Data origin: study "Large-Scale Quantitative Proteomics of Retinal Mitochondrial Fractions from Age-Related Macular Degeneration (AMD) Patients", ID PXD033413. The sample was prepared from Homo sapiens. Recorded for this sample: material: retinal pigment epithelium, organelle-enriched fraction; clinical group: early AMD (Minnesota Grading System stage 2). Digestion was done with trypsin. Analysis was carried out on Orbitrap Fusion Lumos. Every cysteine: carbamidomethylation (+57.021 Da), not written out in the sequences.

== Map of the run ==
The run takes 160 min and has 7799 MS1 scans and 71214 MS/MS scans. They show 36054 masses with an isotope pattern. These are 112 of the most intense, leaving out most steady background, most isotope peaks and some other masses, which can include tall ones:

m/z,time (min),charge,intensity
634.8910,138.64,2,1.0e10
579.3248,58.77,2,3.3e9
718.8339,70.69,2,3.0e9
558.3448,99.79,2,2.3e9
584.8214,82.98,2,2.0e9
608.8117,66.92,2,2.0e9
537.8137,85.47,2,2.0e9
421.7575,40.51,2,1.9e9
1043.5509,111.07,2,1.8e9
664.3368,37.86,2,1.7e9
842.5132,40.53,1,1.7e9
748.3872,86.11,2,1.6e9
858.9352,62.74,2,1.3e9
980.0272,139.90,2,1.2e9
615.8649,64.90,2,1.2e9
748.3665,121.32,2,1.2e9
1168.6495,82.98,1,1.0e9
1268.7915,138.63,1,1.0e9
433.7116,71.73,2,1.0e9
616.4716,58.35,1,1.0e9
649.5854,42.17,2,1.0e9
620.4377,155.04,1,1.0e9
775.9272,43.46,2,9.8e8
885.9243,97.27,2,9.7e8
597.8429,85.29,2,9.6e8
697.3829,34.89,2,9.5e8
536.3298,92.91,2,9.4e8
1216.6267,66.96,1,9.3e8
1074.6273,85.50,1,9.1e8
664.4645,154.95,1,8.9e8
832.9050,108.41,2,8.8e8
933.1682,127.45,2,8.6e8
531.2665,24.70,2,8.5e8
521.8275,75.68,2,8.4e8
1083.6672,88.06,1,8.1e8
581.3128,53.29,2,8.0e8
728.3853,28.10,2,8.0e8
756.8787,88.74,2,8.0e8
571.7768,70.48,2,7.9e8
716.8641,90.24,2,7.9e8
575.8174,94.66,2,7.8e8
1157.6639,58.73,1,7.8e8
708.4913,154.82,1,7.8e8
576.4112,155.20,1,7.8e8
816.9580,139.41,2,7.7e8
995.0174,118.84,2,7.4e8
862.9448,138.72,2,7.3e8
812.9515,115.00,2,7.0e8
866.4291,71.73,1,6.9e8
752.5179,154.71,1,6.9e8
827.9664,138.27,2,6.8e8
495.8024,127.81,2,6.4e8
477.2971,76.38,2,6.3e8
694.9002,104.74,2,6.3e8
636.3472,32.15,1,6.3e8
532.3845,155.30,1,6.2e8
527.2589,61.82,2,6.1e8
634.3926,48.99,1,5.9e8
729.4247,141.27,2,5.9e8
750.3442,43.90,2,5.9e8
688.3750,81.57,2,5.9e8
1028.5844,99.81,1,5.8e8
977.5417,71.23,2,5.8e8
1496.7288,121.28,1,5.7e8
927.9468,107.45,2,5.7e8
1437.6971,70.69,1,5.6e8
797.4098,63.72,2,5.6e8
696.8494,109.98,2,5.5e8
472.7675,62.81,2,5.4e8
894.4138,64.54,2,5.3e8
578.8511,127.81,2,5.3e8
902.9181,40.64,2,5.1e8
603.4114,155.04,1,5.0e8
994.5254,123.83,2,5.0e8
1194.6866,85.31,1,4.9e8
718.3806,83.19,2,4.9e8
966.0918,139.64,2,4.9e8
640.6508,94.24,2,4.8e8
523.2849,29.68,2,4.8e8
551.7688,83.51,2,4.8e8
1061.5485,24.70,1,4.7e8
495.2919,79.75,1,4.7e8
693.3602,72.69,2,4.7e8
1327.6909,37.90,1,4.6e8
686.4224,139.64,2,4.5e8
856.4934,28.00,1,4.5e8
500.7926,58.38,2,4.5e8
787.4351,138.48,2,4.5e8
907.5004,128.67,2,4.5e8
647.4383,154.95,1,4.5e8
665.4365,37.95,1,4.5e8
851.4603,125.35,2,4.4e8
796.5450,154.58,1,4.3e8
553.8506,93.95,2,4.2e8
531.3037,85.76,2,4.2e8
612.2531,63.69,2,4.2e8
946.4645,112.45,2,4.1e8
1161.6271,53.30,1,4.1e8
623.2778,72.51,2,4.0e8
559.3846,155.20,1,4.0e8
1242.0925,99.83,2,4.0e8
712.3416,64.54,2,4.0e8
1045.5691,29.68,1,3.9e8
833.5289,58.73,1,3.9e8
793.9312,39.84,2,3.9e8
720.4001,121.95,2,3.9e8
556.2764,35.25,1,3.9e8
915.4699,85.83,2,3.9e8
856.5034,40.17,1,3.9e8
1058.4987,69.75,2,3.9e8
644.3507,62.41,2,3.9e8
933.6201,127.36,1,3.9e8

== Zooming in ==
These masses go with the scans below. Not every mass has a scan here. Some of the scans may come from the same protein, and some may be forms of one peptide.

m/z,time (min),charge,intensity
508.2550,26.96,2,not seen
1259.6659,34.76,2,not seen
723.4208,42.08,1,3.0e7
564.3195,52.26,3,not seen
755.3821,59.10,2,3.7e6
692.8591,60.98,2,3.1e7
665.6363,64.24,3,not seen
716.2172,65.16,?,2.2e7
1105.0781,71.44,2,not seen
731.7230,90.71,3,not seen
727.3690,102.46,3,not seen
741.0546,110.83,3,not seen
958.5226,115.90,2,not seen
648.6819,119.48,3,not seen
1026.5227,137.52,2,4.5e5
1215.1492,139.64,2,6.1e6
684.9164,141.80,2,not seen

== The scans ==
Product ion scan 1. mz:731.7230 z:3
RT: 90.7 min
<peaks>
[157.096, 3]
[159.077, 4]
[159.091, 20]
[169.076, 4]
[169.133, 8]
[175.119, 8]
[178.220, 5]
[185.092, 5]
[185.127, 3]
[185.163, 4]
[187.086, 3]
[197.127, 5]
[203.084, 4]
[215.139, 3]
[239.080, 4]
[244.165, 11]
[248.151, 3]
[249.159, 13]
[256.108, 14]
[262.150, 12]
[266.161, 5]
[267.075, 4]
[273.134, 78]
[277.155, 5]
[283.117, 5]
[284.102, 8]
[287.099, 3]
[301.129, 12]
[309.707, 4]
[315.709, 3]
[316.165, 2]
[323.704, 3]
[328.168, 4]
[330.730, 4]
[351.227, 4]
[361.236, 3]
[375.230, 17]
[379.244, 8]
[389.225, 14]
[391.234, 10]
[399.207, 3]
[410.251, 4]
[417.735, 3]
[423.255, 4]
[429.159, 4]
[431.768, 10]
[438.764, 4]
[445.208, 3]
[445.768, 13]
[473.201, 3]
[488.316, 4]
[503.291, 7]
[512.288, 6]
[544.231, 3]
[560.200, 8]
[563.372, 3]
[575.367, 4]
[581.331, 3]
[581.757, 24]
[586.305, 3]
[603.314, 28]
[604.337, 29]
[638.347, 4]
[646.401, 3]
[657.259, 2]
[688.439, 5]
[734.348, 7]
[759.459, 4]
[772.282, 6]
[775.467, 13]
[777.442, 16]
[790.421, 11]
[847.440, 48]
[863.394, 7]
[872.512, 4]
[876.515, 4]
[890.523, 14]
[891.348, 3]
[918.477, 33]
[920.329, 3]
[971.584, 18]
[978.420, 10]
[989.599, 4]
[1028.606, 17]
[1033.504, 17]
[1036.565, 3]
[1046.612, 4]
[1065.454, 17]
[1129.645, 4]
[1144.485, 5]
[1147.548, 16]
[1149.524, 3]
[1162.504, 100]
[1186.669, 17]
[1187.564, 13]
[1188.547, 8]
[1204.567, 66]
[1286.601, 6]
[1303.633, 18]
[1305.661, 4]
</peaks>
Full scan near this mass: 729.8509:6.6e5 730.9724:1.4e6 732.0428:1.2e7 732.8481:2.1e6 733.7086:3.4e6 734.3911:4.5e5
Fragment annotation:
175.12  y1 +R
262.15  y2 +S
375.23  y3 +I
503.29  y4 +Q
604.34  y5 +T
790.42  y6 +W
847.44  y7 +G
918.48  y8 +A
1033.50  y9 +D
1147.55  y10 +N
1204.57  y11 +G
1303.63  y12 +V
266.16  b2 +HK
379.24  b3 +I
575.37  b5 +PV
777.44  b7 +MA
389.23  b7 2+
890.52  b8 +L
445.77  b8 2+
989.60  b9 +V
1046.61  b10 +G
638.35  b12 2+ +ND
1286.60  y12-NH3
248.15  b2-H2O
361.24  b3-H2O
872.51  b8-H2O
971.58  b9-H2O
1028.61  b10-H2O
157.10  internal VG
169.13  internal PV-CO
185.13  internal AL
197.13  internal PV
203.08  internal MA
287.10  internal GND
316.17  internal MAL
328.17  internal PVM
399.21  internal PVMA
512.29  internal PVMAL
159.09  imm. W
Sequences that fit:
* HKIPVMALVGNDAGWTQISR, 98%
Protein: 2-hydroxyacyl-CoA lyase 2 (ILVBL, A1L0T0)

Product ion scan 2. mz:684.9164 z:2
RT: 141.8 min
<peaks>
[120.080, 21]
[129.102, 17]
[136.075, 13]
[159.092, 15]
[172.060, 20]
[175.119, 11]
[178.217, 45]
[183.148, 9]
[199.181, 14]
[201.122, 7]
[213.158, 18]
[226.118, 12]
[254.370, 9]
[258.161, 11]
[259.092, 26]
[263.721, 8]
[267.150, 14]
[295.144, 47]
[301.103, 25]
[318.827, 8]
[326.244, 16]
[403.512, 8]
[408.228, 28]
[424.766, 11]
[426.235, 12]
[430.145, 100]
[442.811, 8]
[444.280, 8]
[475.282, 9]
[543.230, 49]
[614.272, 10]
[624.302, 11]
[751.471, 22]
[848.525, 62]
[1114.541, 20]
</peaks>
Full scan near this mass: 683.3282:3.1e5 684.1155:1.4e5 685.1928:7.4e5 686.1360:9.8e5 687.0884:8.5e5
Fragment annotation:
444.28  y4
751.47  y7 +PPL
848.53  y8 +P
424.77  y8 2+
295.14  b2 +FF
408.23  b3 +L
129.10  y1-H2O
267.15  a2
120.08  imm. F
Sequences that fit:
* FFLLPPPLPSLK, 90%
Protein: Protein SERAC1 (SERAC1, Q96JX3)

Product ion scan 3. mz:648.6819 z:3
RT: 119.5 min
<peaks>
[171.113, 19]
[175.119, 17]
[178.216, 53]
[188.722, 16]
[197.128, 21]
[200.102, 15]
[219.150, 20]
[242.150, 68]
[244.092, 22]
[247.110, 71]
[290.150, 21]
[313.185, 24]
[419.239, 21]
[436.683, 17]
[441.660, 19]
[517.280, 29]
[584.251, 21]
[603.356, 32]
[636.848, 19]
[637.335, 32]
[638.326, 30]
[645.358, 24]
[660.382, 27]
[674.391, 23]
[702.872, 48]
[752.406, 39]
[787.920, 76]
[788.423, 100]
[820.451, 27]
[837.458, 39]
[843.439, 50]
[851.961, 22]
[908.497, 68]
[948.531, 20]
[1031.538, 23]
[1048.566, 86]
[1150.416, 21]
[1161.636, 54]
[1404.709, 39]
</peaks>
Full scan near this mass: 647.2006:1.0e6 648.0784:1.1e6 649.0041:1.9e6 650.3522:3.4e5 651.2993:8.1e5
Fragment annotation:
517.28  y4
820.45  y6 +FR
1048.57  y8 +S[Formyl]L
1161.64  y9 +L
645.36  y10 2+ +Q
1404.71  y11 +D
702.87  y11 2+
752.41  y12 2+ +V
787.92  y13 2+ +A
851.96  y14 2+ +Q
908.50  y15 2+ +L
242.15  b3 +GAL
1031.54  y8-NH3
636.85  y10-NH3 2+
843.44  y14-NH3 2+
637.34  b7-H2O
638.33  b7-NH3
171.11  internal AV
200.10  internal QA
244.09  internal DQ
313.19  internal ALQ
788.42  y13 2+ 13C
Sequences that fit:
* GALQAVDQLS[Formyl]LFRPLCK, 85%
Protein: 2-hydroxyacyl-CoA lyase 2 (ILVBL, A1L0T0)

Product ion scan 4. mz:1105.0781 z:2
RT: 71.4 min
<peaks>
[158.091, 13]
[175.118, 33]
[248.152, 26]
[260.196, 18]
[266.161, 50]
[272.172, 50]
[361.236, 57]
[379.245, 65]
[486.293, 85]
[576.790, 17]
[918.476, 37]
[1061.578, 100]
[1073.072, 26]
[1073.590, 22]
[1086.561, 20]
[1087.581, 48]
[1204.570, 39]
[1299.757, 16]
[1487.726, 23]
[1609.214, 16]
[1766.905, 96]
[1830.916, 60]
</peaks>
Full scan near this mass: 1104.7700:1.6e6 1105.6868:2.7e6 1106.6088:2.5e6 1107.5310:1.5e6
Compared with scan 1, this peptide measures about 15.99 Da heavier. The peaks in common include that scan's b2, b3, y1, y8 and y11.
Fragment annotation:
175.12  y1 +R
918.48  y8
1204.57  y11 +GND
1830.92  y17
266.16  b2 +HK
379.25  b3 +I
158.09  y1-NH3
248.15  b2-H2O
361.24  b3-H2O
Sequences that fit:
* HKIPVM[Oxidation]ALVGNDAGWTQISR, 90%
Protein: 2-hydroxyacyl-CoA lyase 2 (ILVBL, A1L0T0)

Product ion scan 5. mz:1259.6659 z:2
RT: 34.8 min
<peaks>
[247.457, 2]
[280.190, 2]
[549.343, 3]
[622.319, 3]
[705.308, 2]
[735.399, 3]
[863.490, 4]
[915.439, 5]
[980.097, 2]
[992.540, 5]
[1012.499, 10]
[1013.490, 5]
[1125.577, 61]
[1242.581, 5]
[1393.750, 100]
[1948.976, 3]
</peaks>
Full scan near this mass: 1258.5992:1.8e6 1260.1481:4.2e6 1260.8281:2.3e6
Fragment annotation:
1125.58  y10
1393.75  b13
622.32  internal PQPELG
Sequences that fit:
* ASQPPLSDFPKKPPQPELGDLTR, 45%
Protein: PML-RARA-regulated adapter molecule 1 (PRAM1, Q96QH2), if the peptide is right

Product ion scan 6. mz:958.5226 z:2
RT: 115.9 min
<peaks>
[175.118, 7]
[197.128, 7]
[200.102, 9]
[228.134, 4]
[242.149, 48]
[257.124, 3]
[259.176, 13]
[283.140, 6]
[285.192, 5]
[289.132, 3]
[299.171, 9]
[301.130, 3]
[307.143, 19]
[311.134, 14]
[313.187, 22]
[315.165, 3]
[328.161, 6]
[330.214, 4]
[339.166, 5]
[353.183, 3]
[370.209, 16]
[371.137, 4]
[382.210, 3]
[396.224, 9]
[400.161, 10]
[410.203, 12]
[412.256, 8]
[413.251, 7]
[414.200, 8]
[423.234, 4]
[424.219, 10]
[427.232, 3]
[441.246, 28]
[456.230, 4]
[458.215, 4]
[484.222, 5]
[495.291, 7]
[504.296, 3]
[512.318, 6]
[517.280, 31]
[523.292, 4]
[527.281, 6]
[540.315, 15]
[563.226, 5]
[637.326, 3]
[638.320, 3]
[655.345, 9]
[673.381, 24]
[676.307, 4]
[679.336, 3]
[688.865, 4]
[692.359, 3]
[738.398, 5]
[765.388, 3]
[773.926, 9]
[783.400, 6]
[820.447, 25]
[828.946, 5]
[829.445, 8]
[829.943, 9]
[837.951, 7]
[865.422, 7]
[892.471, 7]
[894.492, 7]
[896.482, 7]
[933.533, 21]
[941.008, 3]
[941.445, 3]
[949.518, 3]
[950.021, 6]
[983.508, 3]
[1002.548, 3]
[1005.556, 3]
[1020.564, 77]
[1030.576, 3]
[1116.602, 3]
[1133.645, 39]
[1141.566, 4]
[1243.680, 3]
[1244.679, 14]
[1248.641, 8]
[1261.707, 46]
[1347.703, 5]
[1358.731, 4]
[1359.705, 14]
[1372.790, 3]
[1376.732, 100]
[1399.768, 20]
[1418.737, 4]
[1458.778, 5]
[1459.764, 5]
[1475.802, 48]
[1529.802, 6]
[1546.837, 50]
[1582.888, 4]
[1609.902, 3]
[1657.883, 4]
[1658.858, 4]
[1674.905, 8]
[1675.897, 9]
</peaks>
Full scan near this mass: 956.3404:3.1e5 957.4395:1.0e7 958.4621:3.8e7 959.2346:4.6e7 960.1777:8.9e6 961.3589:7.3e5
Relative to scan 3, this peptide measures about 27.99 Da lighter. Recurring here: that scan's b3, y4 and y6. Shifted by that mass, divided by the ion's charge: that scan's y8 to 1020.56, y9 to 1133.65, y11 to 1376.73, y11 2+ to 688.87, y12 2+ to 738.40.
Fragment annotation:
307.14  y2 +CK
517.28  y4 +PL
673.38  y5 +R
820.45  y6 +F
933.53  y7 +L
1020.56  y8 +S
1133.65  y9 +L
1261.71  y10 +Q
1376.73  y11 +D
688.87  y11 2+
1475.80  y12 +V
738.40  y12 2+
1546.84  y13 +A
773.93  y13 2+
1674.91  y14 +Q
837.95  y14 2+
894.49  y15 2+ +L
242.15  b3 +GAL
370.21  b4 +Q
441.25  b5 +A
540.32  b6 +V
655.35  b7 +D
783.40  b8 +Q
896.48  b9 +L
983.51  b10 +S
1243.68  b12 +LF
1399.77  b13 +R
1609.90  b15 +PL
289.13  y2-H2O
1002.55  y8-H2O
1244.68  y10-NH3
1358.73  y11-H2O
1359.71  y11-NH3
1458.78  y12-NH3
1529.80  y13-NH3
1657.88  y14-NH3
828.95  y14-H2O 2+
829.45  y14-NH3 2+
353.18  b4-NH3
423.23  b5-H2O
424.22  b5-NH3
523.29  b6-NH3
637.33  b7-H2O
638.32  b7-NH3
765.39  b8-H2O
413.25  a5
512.32  a6
949.52  precursor-H2O 2+
950.02  precursor-NH3 2+
200.10  internal QA
299.17  internal QAV
313.19  internal ALQ
412.26  internal LQAV
414.20  internal QAVD
504.30  internal SLFR
829.94  y14-NH3 2+ 13C
1675.90  y14 13C
Sequences that fit:
* GALQAVDQLSLFRPLCK, 99%
Protein: 2-hydroxyacyl-CoA lyase 2 (ILVBL, A1L0T0)

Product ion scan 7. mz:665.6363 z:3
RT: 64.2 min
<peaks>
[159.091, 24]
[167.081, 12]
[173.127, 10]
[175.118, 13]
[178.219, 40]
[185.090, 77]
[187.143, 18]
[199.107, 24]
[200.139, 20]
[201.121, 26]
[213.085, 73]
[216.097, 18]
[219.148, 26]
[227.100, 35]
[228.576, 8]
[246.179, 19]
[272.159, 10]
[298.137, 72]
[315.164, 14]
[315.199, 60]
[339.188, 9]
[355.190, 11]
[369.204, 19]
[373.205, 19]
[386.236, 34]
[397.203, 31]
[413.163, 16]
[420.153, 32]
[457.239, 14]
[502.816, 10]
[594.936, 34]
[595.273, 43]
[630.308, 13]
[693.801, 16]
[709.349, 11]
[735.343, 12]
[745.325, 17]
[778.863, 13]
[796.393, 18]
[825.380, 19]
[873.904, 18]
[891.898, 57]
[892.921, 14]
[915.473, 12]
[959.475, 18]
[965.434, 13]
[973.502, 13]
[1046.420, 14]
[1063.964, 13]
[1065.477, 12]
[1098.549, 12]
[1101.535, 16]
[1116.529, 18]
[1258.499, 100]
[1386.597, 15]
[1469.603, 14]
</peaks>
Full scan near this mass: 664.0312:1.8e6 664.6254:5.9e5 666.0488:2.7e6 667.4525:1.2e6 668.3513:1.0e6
Fragment annotation:
315.20  y3 +PAK
386.24  y4 +A
630.31  y6 +ED
745.33  y7 +D
1046.42  y9 +DW
1258.50  y11 +PD
1386.60  y12 +K
693.80  y12 2+
778.86  y14 2+ +AV
891.90  y16 2+ +PE
594.94  y16 3+
213.09  b2 +PD
200.14  y2-H2O
201.12  y2-NH3
369.20  y4-NH3
185.09  a2
298.14  internal PEA
397.20  internal PEAV
413.16  internal DPEA
159.09  imm. W
595.27  y16 3+ 13C
Sequences that fit:
* PDPEAVKPDDWDEDAPAK, 90%
Protein: Calnexin (CANX, P27824)

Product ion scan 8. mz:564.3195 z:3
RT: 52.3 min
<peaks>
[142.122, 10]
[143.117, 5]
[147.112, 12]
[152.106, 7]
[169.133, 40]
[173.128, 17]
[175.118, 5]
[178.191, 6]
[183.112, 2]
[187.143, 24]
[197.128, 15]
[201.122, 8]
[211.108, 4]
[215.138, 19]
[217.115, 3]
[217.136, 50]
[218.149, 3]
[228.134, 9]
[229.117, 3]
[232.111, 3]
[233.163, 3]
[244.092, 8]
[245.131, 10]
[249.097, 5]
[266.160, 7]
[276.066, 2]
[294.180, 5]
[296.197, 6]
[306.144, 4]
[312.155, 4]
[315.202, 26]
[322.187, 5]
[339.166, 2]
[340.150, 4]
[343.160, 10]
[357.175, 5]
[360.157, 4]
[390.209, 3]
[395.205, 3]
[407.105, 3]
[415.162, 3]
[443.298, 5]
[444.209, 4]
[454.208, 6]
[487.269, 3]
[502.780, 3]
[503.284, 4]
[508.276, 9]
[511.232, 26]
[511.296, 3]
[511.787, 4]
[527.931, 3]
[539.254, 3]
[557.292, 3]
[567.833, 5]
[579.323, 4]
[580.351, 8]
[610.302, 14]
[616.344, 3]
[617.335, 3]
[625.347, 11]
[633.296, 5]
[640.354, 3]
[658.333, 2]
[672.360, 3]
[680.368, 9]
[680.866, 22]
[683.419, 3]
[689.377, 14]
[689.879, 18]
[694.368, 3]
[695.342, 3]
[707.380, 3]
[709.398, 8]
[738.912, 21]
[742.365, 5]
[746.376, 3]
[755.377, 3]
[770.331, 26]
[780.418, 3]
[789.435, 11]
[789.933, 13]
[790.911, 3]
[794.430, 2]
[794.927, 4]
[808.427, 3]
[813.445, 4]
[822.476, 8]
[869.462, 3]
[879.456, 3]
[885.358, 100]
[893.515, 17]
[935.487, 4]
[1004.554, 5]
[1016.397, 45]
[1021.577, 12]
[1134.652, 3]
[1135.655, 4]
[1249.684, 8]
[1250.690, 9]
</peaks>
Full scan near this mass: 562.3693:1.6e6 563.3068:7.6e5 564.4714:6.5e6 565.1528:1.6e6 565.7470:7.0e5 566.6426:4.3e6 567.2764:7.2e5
Fragment annotation:
147.11  y1 +K
218.15  y2 +A
315.20  y3 +P
443.30  y4 +K
580.35  y5 +H
709.40  y6 +E
822.48  y7 +L
893.52  y8 +A
1021.58  y9 +Q
511.30  y9 2+
1134.65  y10 +I
567.83  y10 2+
1249.68  y11 +D
625.35  y11 2+
689.38  y12 2+ +Q
738.91  y13 2+ +V
789.44  y14 2+ +T
215.14  b2 +LT
557.29  b5 +VQD
869.46  b8 +IQA
201.12  y2-NH3
1004.55  y9-NH3
502.78  y9-NH3 2+
616.34  y11-H2O 2+
680.87  y12-NH3 2+
197.13  b2-H2O
296.20  b3-H2O
780.42  b7-H2O
680.37  b12-NH3 2+
187.14  a2
343.16  internal VQD
357.18  internal QDI
395.21  internal EHK
444.21  internal TVQD
689.88  y12 2+ 13C
789.93  y14 2+ 13C
1135.66  y10 13C
1250.69  y11 13C
Sequences that fit:
* LTVQDIQALEHKPAK, 99%
Protein: Peroxisome assembly protein 12 (PEX12, O00623)
Further peaks fit a co-eluting peptide: IMDCVGCFK/2 at m/z 565.24, with b2 245.13, y2 294.18, b3 360.16, y3 454.21, y4 511.23, y5 610.30, y6 770.33, y7 885.36, y8 1016.40

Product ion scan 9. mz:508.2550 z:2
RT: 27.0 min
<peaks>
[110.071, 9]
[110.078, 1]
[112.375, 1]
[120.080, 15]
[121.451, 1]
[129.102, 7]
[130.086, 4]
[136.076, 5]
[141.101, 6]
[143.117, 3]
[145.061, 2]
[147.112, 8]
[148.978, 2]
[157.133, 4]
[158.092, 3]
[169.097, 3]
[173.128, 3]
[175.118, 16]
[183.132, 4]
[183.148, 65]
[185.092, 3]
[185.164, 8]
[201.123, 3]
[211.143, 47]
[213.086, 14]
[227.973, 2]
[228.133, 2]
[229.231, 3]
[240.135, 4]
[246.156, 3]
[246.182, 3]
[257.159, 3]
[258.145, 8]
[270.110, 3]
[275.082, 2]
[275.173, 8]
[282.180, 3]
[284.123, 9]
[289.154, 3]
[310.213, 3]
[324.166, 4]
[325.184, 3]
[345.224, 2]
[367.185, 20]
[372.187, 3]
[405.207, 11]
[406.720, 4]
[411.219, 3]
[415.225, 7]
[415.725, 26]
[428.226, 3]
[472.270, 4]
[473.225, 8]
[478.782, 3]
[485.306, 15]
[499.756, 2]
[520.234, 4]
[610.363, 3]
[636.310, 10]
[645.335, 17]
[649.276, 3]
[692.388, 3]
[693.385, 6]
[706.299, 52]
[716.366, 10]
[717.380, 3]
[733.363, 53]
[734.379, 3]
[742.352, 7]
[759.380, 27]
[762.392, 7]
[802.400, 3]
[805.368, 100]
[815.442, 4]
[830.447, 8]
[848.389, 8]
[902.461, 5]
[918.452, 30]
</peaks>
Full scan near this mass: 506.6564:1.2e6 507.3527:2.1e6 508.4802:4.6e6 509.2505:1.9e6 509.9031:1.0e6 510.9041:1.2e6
Fragment annotation:
175.12  y1 +R
405.21  y3 +TE
520.23  y4 +D
649.28  y5 +E
706.30  y6 +G
805.37  y7 +V
918.45  y8 +L
211.14  b2 +PL
310.21  b3 +V
158.09  y1-NH3
183.15  a2
Sequences that fit:
* PLVGEDTER, 99%
Protein: Squalene synthase (FDFT1, P37268)

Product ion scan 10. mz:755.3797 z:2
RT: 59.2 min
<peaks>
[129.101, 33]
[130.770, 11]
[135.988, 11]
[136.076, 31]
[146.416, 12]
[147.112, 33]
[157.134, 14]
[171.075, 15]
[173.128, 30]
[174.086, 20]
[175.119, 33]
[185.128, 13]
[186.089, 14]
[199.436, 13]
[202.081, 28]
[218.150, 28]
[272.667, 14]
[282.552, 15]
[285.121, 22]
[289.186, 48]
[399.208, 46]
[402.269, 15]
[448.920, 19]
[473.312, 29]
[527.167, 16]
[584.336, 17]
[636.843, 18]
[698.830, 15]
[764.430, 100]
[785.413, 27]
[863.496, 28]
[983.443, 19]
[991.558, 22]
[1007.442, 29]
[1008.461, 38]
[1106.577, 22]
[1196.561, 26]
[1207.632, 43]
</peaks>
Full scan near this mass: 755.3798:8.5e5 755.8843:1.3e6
Fragment annotation:
147.11  y1 +K
218.15  y2 +A
289.19  y3 +A
402.27  y4 +I
473.31  y5 +A
764.43  y7 +YQ
863.50  y8 +V
991.56  y9 +Q
1106.58  y10 +D
1207.63  y11 +T
202.08  b2 +NS
129.10  y1-H2O
584.34  y6-NH3
285.12  b3-H2O
174.09  a2
157.13  internal AI-CO
185.13  internal AI
136.08  imm. Y
Sequences that fit:
* NSTTDQVYQAIAAK, 99%
Protein: Sorting nexin-27 (SNX27, Q96L92)

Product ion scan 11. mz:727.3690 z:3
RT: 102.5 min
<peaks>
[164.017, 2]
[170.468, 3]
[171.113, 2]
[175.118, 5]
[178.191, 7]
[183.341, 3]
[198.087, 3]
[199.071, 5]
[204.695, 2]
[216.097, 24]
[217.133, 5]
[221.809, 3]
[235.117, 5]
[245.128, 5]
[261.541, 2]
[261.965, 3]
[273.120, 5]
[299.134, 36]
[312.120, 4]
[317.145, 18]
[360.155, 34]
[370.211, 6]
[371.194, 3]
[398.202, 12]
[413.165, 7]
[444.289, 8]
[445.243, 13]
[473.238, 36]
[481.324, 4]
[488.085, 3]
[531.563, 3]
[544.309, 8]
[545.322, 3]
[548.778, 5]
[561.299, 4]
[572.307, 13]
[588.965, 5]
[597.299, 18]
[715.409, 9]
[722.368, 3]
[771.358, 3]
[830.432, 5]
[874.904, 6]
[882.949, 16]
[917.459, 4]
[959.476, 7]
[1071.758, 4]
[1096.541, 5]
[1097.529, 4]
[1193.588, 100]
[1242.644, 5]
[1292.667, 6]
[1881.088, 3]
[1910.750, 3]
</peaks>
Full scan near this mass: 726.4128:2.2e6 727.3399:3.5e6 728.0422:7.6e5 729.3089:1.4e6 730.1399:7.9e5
Fragment annotation:
175.12  y1 +R
444.29  y4 +VAV
715.41  y7 +GVD
830.43  y8 +D
959.48  y9 +E
1096.54  y10 +H
548.78  y10 2+
1193.59  y11 +P
597.30  y11 2+
1292.67  y12 +V
882.95  y16 2+
216.10  b2 +TN
317.15  b3 +T
198.09  b2-H2O
199.07  b2-NH3
299.13  b3-H2O
398.20  b4-H2O
171.11  internal VA
217.13  internal PF-CO
235.12  internal PH
245.13  internal PF
360.16  internal PFD
371.19  internal GVDV
445.24  internal TVPF
473.24  internal PFDL
572.31  internal PFDLV
Sequences that fit:
* TNTVPFDLVPHEDGVDVAVR, 99%
Protein: Mitochondrial ubiquitin ligase activator of NFKB 1 (MUL1, Q969V5)

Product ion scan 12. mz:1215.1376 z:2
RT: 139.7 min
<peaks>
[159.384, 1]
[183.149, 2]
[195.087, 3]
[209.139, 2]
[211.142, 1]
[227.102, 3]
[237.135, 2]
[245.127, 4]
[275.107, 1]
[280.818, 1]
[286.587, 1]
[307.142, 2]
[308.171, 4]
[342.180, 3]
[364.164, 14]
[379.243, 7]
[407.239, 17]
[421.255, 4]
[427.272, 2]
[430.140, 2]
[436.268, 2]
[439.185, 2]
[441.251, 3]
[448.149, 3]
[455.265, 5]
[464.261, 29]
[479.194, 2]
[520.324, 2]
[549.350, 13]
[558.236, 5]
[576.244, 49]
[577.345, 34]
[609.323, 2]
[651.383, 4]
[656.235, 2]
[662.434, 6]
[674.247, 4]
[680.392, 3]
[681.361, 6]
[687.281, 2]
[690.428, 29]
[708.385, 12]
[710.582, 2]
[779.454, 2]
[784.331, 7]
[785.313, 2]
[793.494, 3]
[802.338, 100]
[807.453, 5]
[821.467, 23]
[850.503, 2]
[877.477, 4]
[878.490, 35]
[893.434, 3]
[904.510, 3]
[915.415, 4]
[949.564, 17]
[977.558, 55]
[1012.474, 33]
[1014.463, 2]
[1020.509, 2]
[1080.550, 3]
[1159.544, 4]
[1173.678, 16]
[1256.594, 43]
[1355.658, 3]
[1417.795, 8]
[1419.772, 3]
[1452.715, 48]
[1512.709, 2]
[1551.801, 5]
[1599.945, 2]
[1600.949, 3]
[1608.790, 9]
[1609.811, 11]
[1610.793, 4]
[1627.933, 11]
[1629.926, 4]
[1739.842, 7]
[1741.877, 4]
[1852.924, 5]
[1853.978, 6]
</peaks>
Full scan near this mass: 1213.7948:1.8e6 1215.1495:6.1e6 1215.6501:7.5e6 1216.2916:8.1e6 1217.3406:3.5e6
Fragment annotation:
307.14  y2 +CK
364.16  y3 +G
479.19  y4 +D
576.24  y5 +P
802.34  y7 +PE
915.42  y8 +I
1012.47  y9 +P
1159.54  y10 +F
1256.59  y11 +P
1355.66  y12 +V
1452.72  y13 +P
1739.84  y16 +MGV
1852.92  y17 +L
1080.55  y20 2+ +HGI
407.24  b4
464.26  b5 +G
577.35  b6 +I
690.43  b7 +L
821.47  b8 +M
878.49  b9 +G
977.56  b10 +V
1173.68  b12 +PV
1417.80  b14 +PF
1627.93  b16 +PI
558.24  y5-H2O
687.28  y6-H2O
784.33  y7-H2O
785.31  y7-NH3
379.24  a4
436.27  a5
549.35  a6
662.43  a7
949.56  a10
1599.95  a16
183.15  internal PI-CO
195.09  internal HG
209.14  internal VH-CO
211.14  internal PI
227.10  internal PE
237.14  internal VH
245.13  internal PF
308.17  internal HGI
342.18  internal PFP
421.26  internal HGIL
430.14  internal PDGC
441.25  internal PVPF
455.27  internal PFPI
651.38  internal PVPFPI
656.24  internal PEPDGC
681.36  internal PFPIPE
1600.95  a16 13C
Sequences that fit:
* AVVHGILMGVPVPFPIPEPDGCK, 99%
Protein: NPC intracellular cholesterol transporter 2 (NPC2, P61916)

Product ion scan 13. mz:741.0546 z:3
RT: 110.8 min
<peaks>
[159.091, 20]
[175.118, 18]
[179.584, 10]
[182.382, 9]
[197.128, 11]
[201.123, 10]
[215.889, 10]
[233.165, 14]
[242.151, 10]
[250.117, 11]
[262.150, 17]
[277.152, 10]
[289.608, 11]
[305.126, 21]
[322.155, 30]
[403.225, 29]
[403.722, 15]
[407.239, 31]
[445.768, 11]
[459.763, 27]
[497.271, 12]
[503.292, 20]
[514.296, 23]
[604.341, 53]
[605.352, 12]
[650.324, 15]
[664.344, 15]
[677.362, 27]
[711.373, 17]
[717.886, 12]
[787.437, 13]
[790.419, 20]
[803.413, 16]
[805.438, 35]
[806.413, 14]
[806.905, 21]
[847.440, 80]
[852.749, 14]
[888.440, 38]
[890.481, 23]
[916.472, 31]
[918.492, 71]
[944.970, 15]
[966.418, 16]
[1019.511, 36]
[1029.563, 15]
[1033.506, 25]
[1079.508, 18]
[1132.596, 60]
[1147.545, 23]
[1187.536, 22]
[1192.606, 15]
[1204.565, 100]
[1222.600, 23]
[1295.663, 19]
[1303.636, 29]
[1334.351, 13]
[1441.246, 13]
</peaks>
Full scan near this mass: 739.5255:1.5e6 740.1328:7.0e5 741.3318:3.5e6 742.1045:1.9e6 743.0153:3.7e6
Relative to scan 1, the neutral mass is about 27.99 Da heavier. Recurring here: that scan's y4, y5, y6, y7, y9, y10, y11 and y12. Moved by the same mass, divided by the ion's charge: scan 1's b3 to 407.24, b7 to 805.44, b7 2+ to 403.23, b8 2+ to 459.76.
Fragment annotation:
175.12  y1 +R
262.15  y2 +S
503.29  y4 +QI
604.34  y5 +T
790.42  y6 +W
847.44  y7 +G
1033.51  y9 +DA
1147.55  y10 +N
1204.57  y11 +G
1303.64  y12 +V
407.24  b3 +[Formyl]-HKI
805.44  b7
403.23  b7 2+
459.76  b8 2+ +L
1187.54  y11-NH3
197.13  internal PV
201.12  internal IS
242.15  internal QI
159.09  imm. W
Sequences that fit:
* [Formyl]-HKIPVMALVGNDAGWTQISR, 80%
* HK[Formyl]IPVMALVGNDAGWTQISR, 5%
Too few site-determining ions to place the modification firmly.
Protein: 2-hydroxyacyl-CoA lyase 2 (ILVBL, A1L0T0)

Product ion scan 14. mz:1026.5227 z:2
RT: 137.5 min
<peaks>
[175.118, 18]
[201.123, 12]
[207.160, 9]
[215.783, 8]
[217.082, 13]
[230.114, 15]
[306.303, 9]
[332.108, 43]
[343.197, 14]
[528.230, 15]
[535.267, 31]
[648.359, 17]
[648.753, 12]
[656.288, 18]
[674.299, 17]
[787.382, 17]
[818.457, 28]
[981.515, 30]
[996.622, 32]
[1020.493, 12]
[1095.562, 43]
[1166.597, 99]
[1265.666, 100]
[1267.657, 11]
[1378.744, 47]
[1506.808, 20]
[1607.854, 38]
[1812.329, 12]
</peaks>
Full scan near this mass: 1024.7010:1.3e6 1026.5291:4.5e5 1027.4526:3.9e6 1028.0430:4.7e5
Fragment annotation:
175.12  y1 +R
535.27  y4 +CVT
818.46  y7 +GLI
981.52  y8 +Y
1095.56  y9 +N
1166.60  y10 +A
1265.67  y11 +V
1378.74  y12 +I
1506.81  y13 +Q
1607.85  y14 +T
217.08  b2 +SE
332.11  b3 +D
674.30  b6 +ITQ
787.38  b7 +I
528.23  b5-H2O
656.29  b6-H2O
201.12  internal VT
230.11  internal TQ
343.20  internal ITQ
Sequences that fit:
* SEDITQIVANYGLICVTR, 99%
Protein: Nicotinamide/nicotinic acid mononucleotide adenylyltransferase 1 (NMNAT1, Q9HAN9)

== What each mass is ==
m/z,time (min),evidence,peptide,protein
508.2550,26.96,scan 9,PLVGEDTER,FDFT1
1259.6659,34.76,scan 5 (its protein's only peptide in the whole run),ASQPPLSDFPKKPPQPELGDLTR (only a guess),"PRAM1, if the peptide is right (rests on one peptide)"
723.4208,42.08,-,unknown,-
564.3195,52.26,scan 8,LTVQDIQALEHKPAK,PEX12
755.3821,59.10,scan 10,NSTTDQVYQAIAAK,SNX27
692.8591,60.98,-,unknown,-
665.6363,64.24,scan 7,PDPEAVKPDDWDEDAPAK,CANX
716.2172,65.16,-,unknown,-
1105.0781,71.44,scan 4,HKIPVM[Oxidation]ALVGNDAGWTQISR,ILVBL
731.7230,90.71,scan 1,HKIPVMALVGNDAGWTQISR,ILVBL
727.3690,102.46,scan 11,TNTVPFDLVPHEDGVDVAVR,MUL1
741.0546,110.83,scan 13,[Formyl]-HKIPVMALVGNDAGWTQISR (site uncertain),ILVBL
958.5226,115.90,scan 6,GALQAVDQLSLFRPLCK,ILVBL
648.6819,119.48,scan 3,GALQAVDQLS[Formyl]LFRPLCK,ILVBL
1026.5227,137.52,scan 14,SEDITQIVANYGLICVTR,NMNAT1
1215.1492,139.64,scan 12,AVVHGILMGVPVPFPIPEPDGCK,NPC2
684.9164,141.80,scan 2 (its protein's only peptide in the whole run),FFLLPPPLPSLK,SERAC1 (rests on one peptide)

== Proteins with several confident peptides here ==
- Scans 1, 3, 4, 6 and 13: 2 peptides of 2-hydroxyacyl-CoA lyase 2 (ILVBL, A1L0T0). These scans cover residues 158-174 and 537-556 of its 632 residues.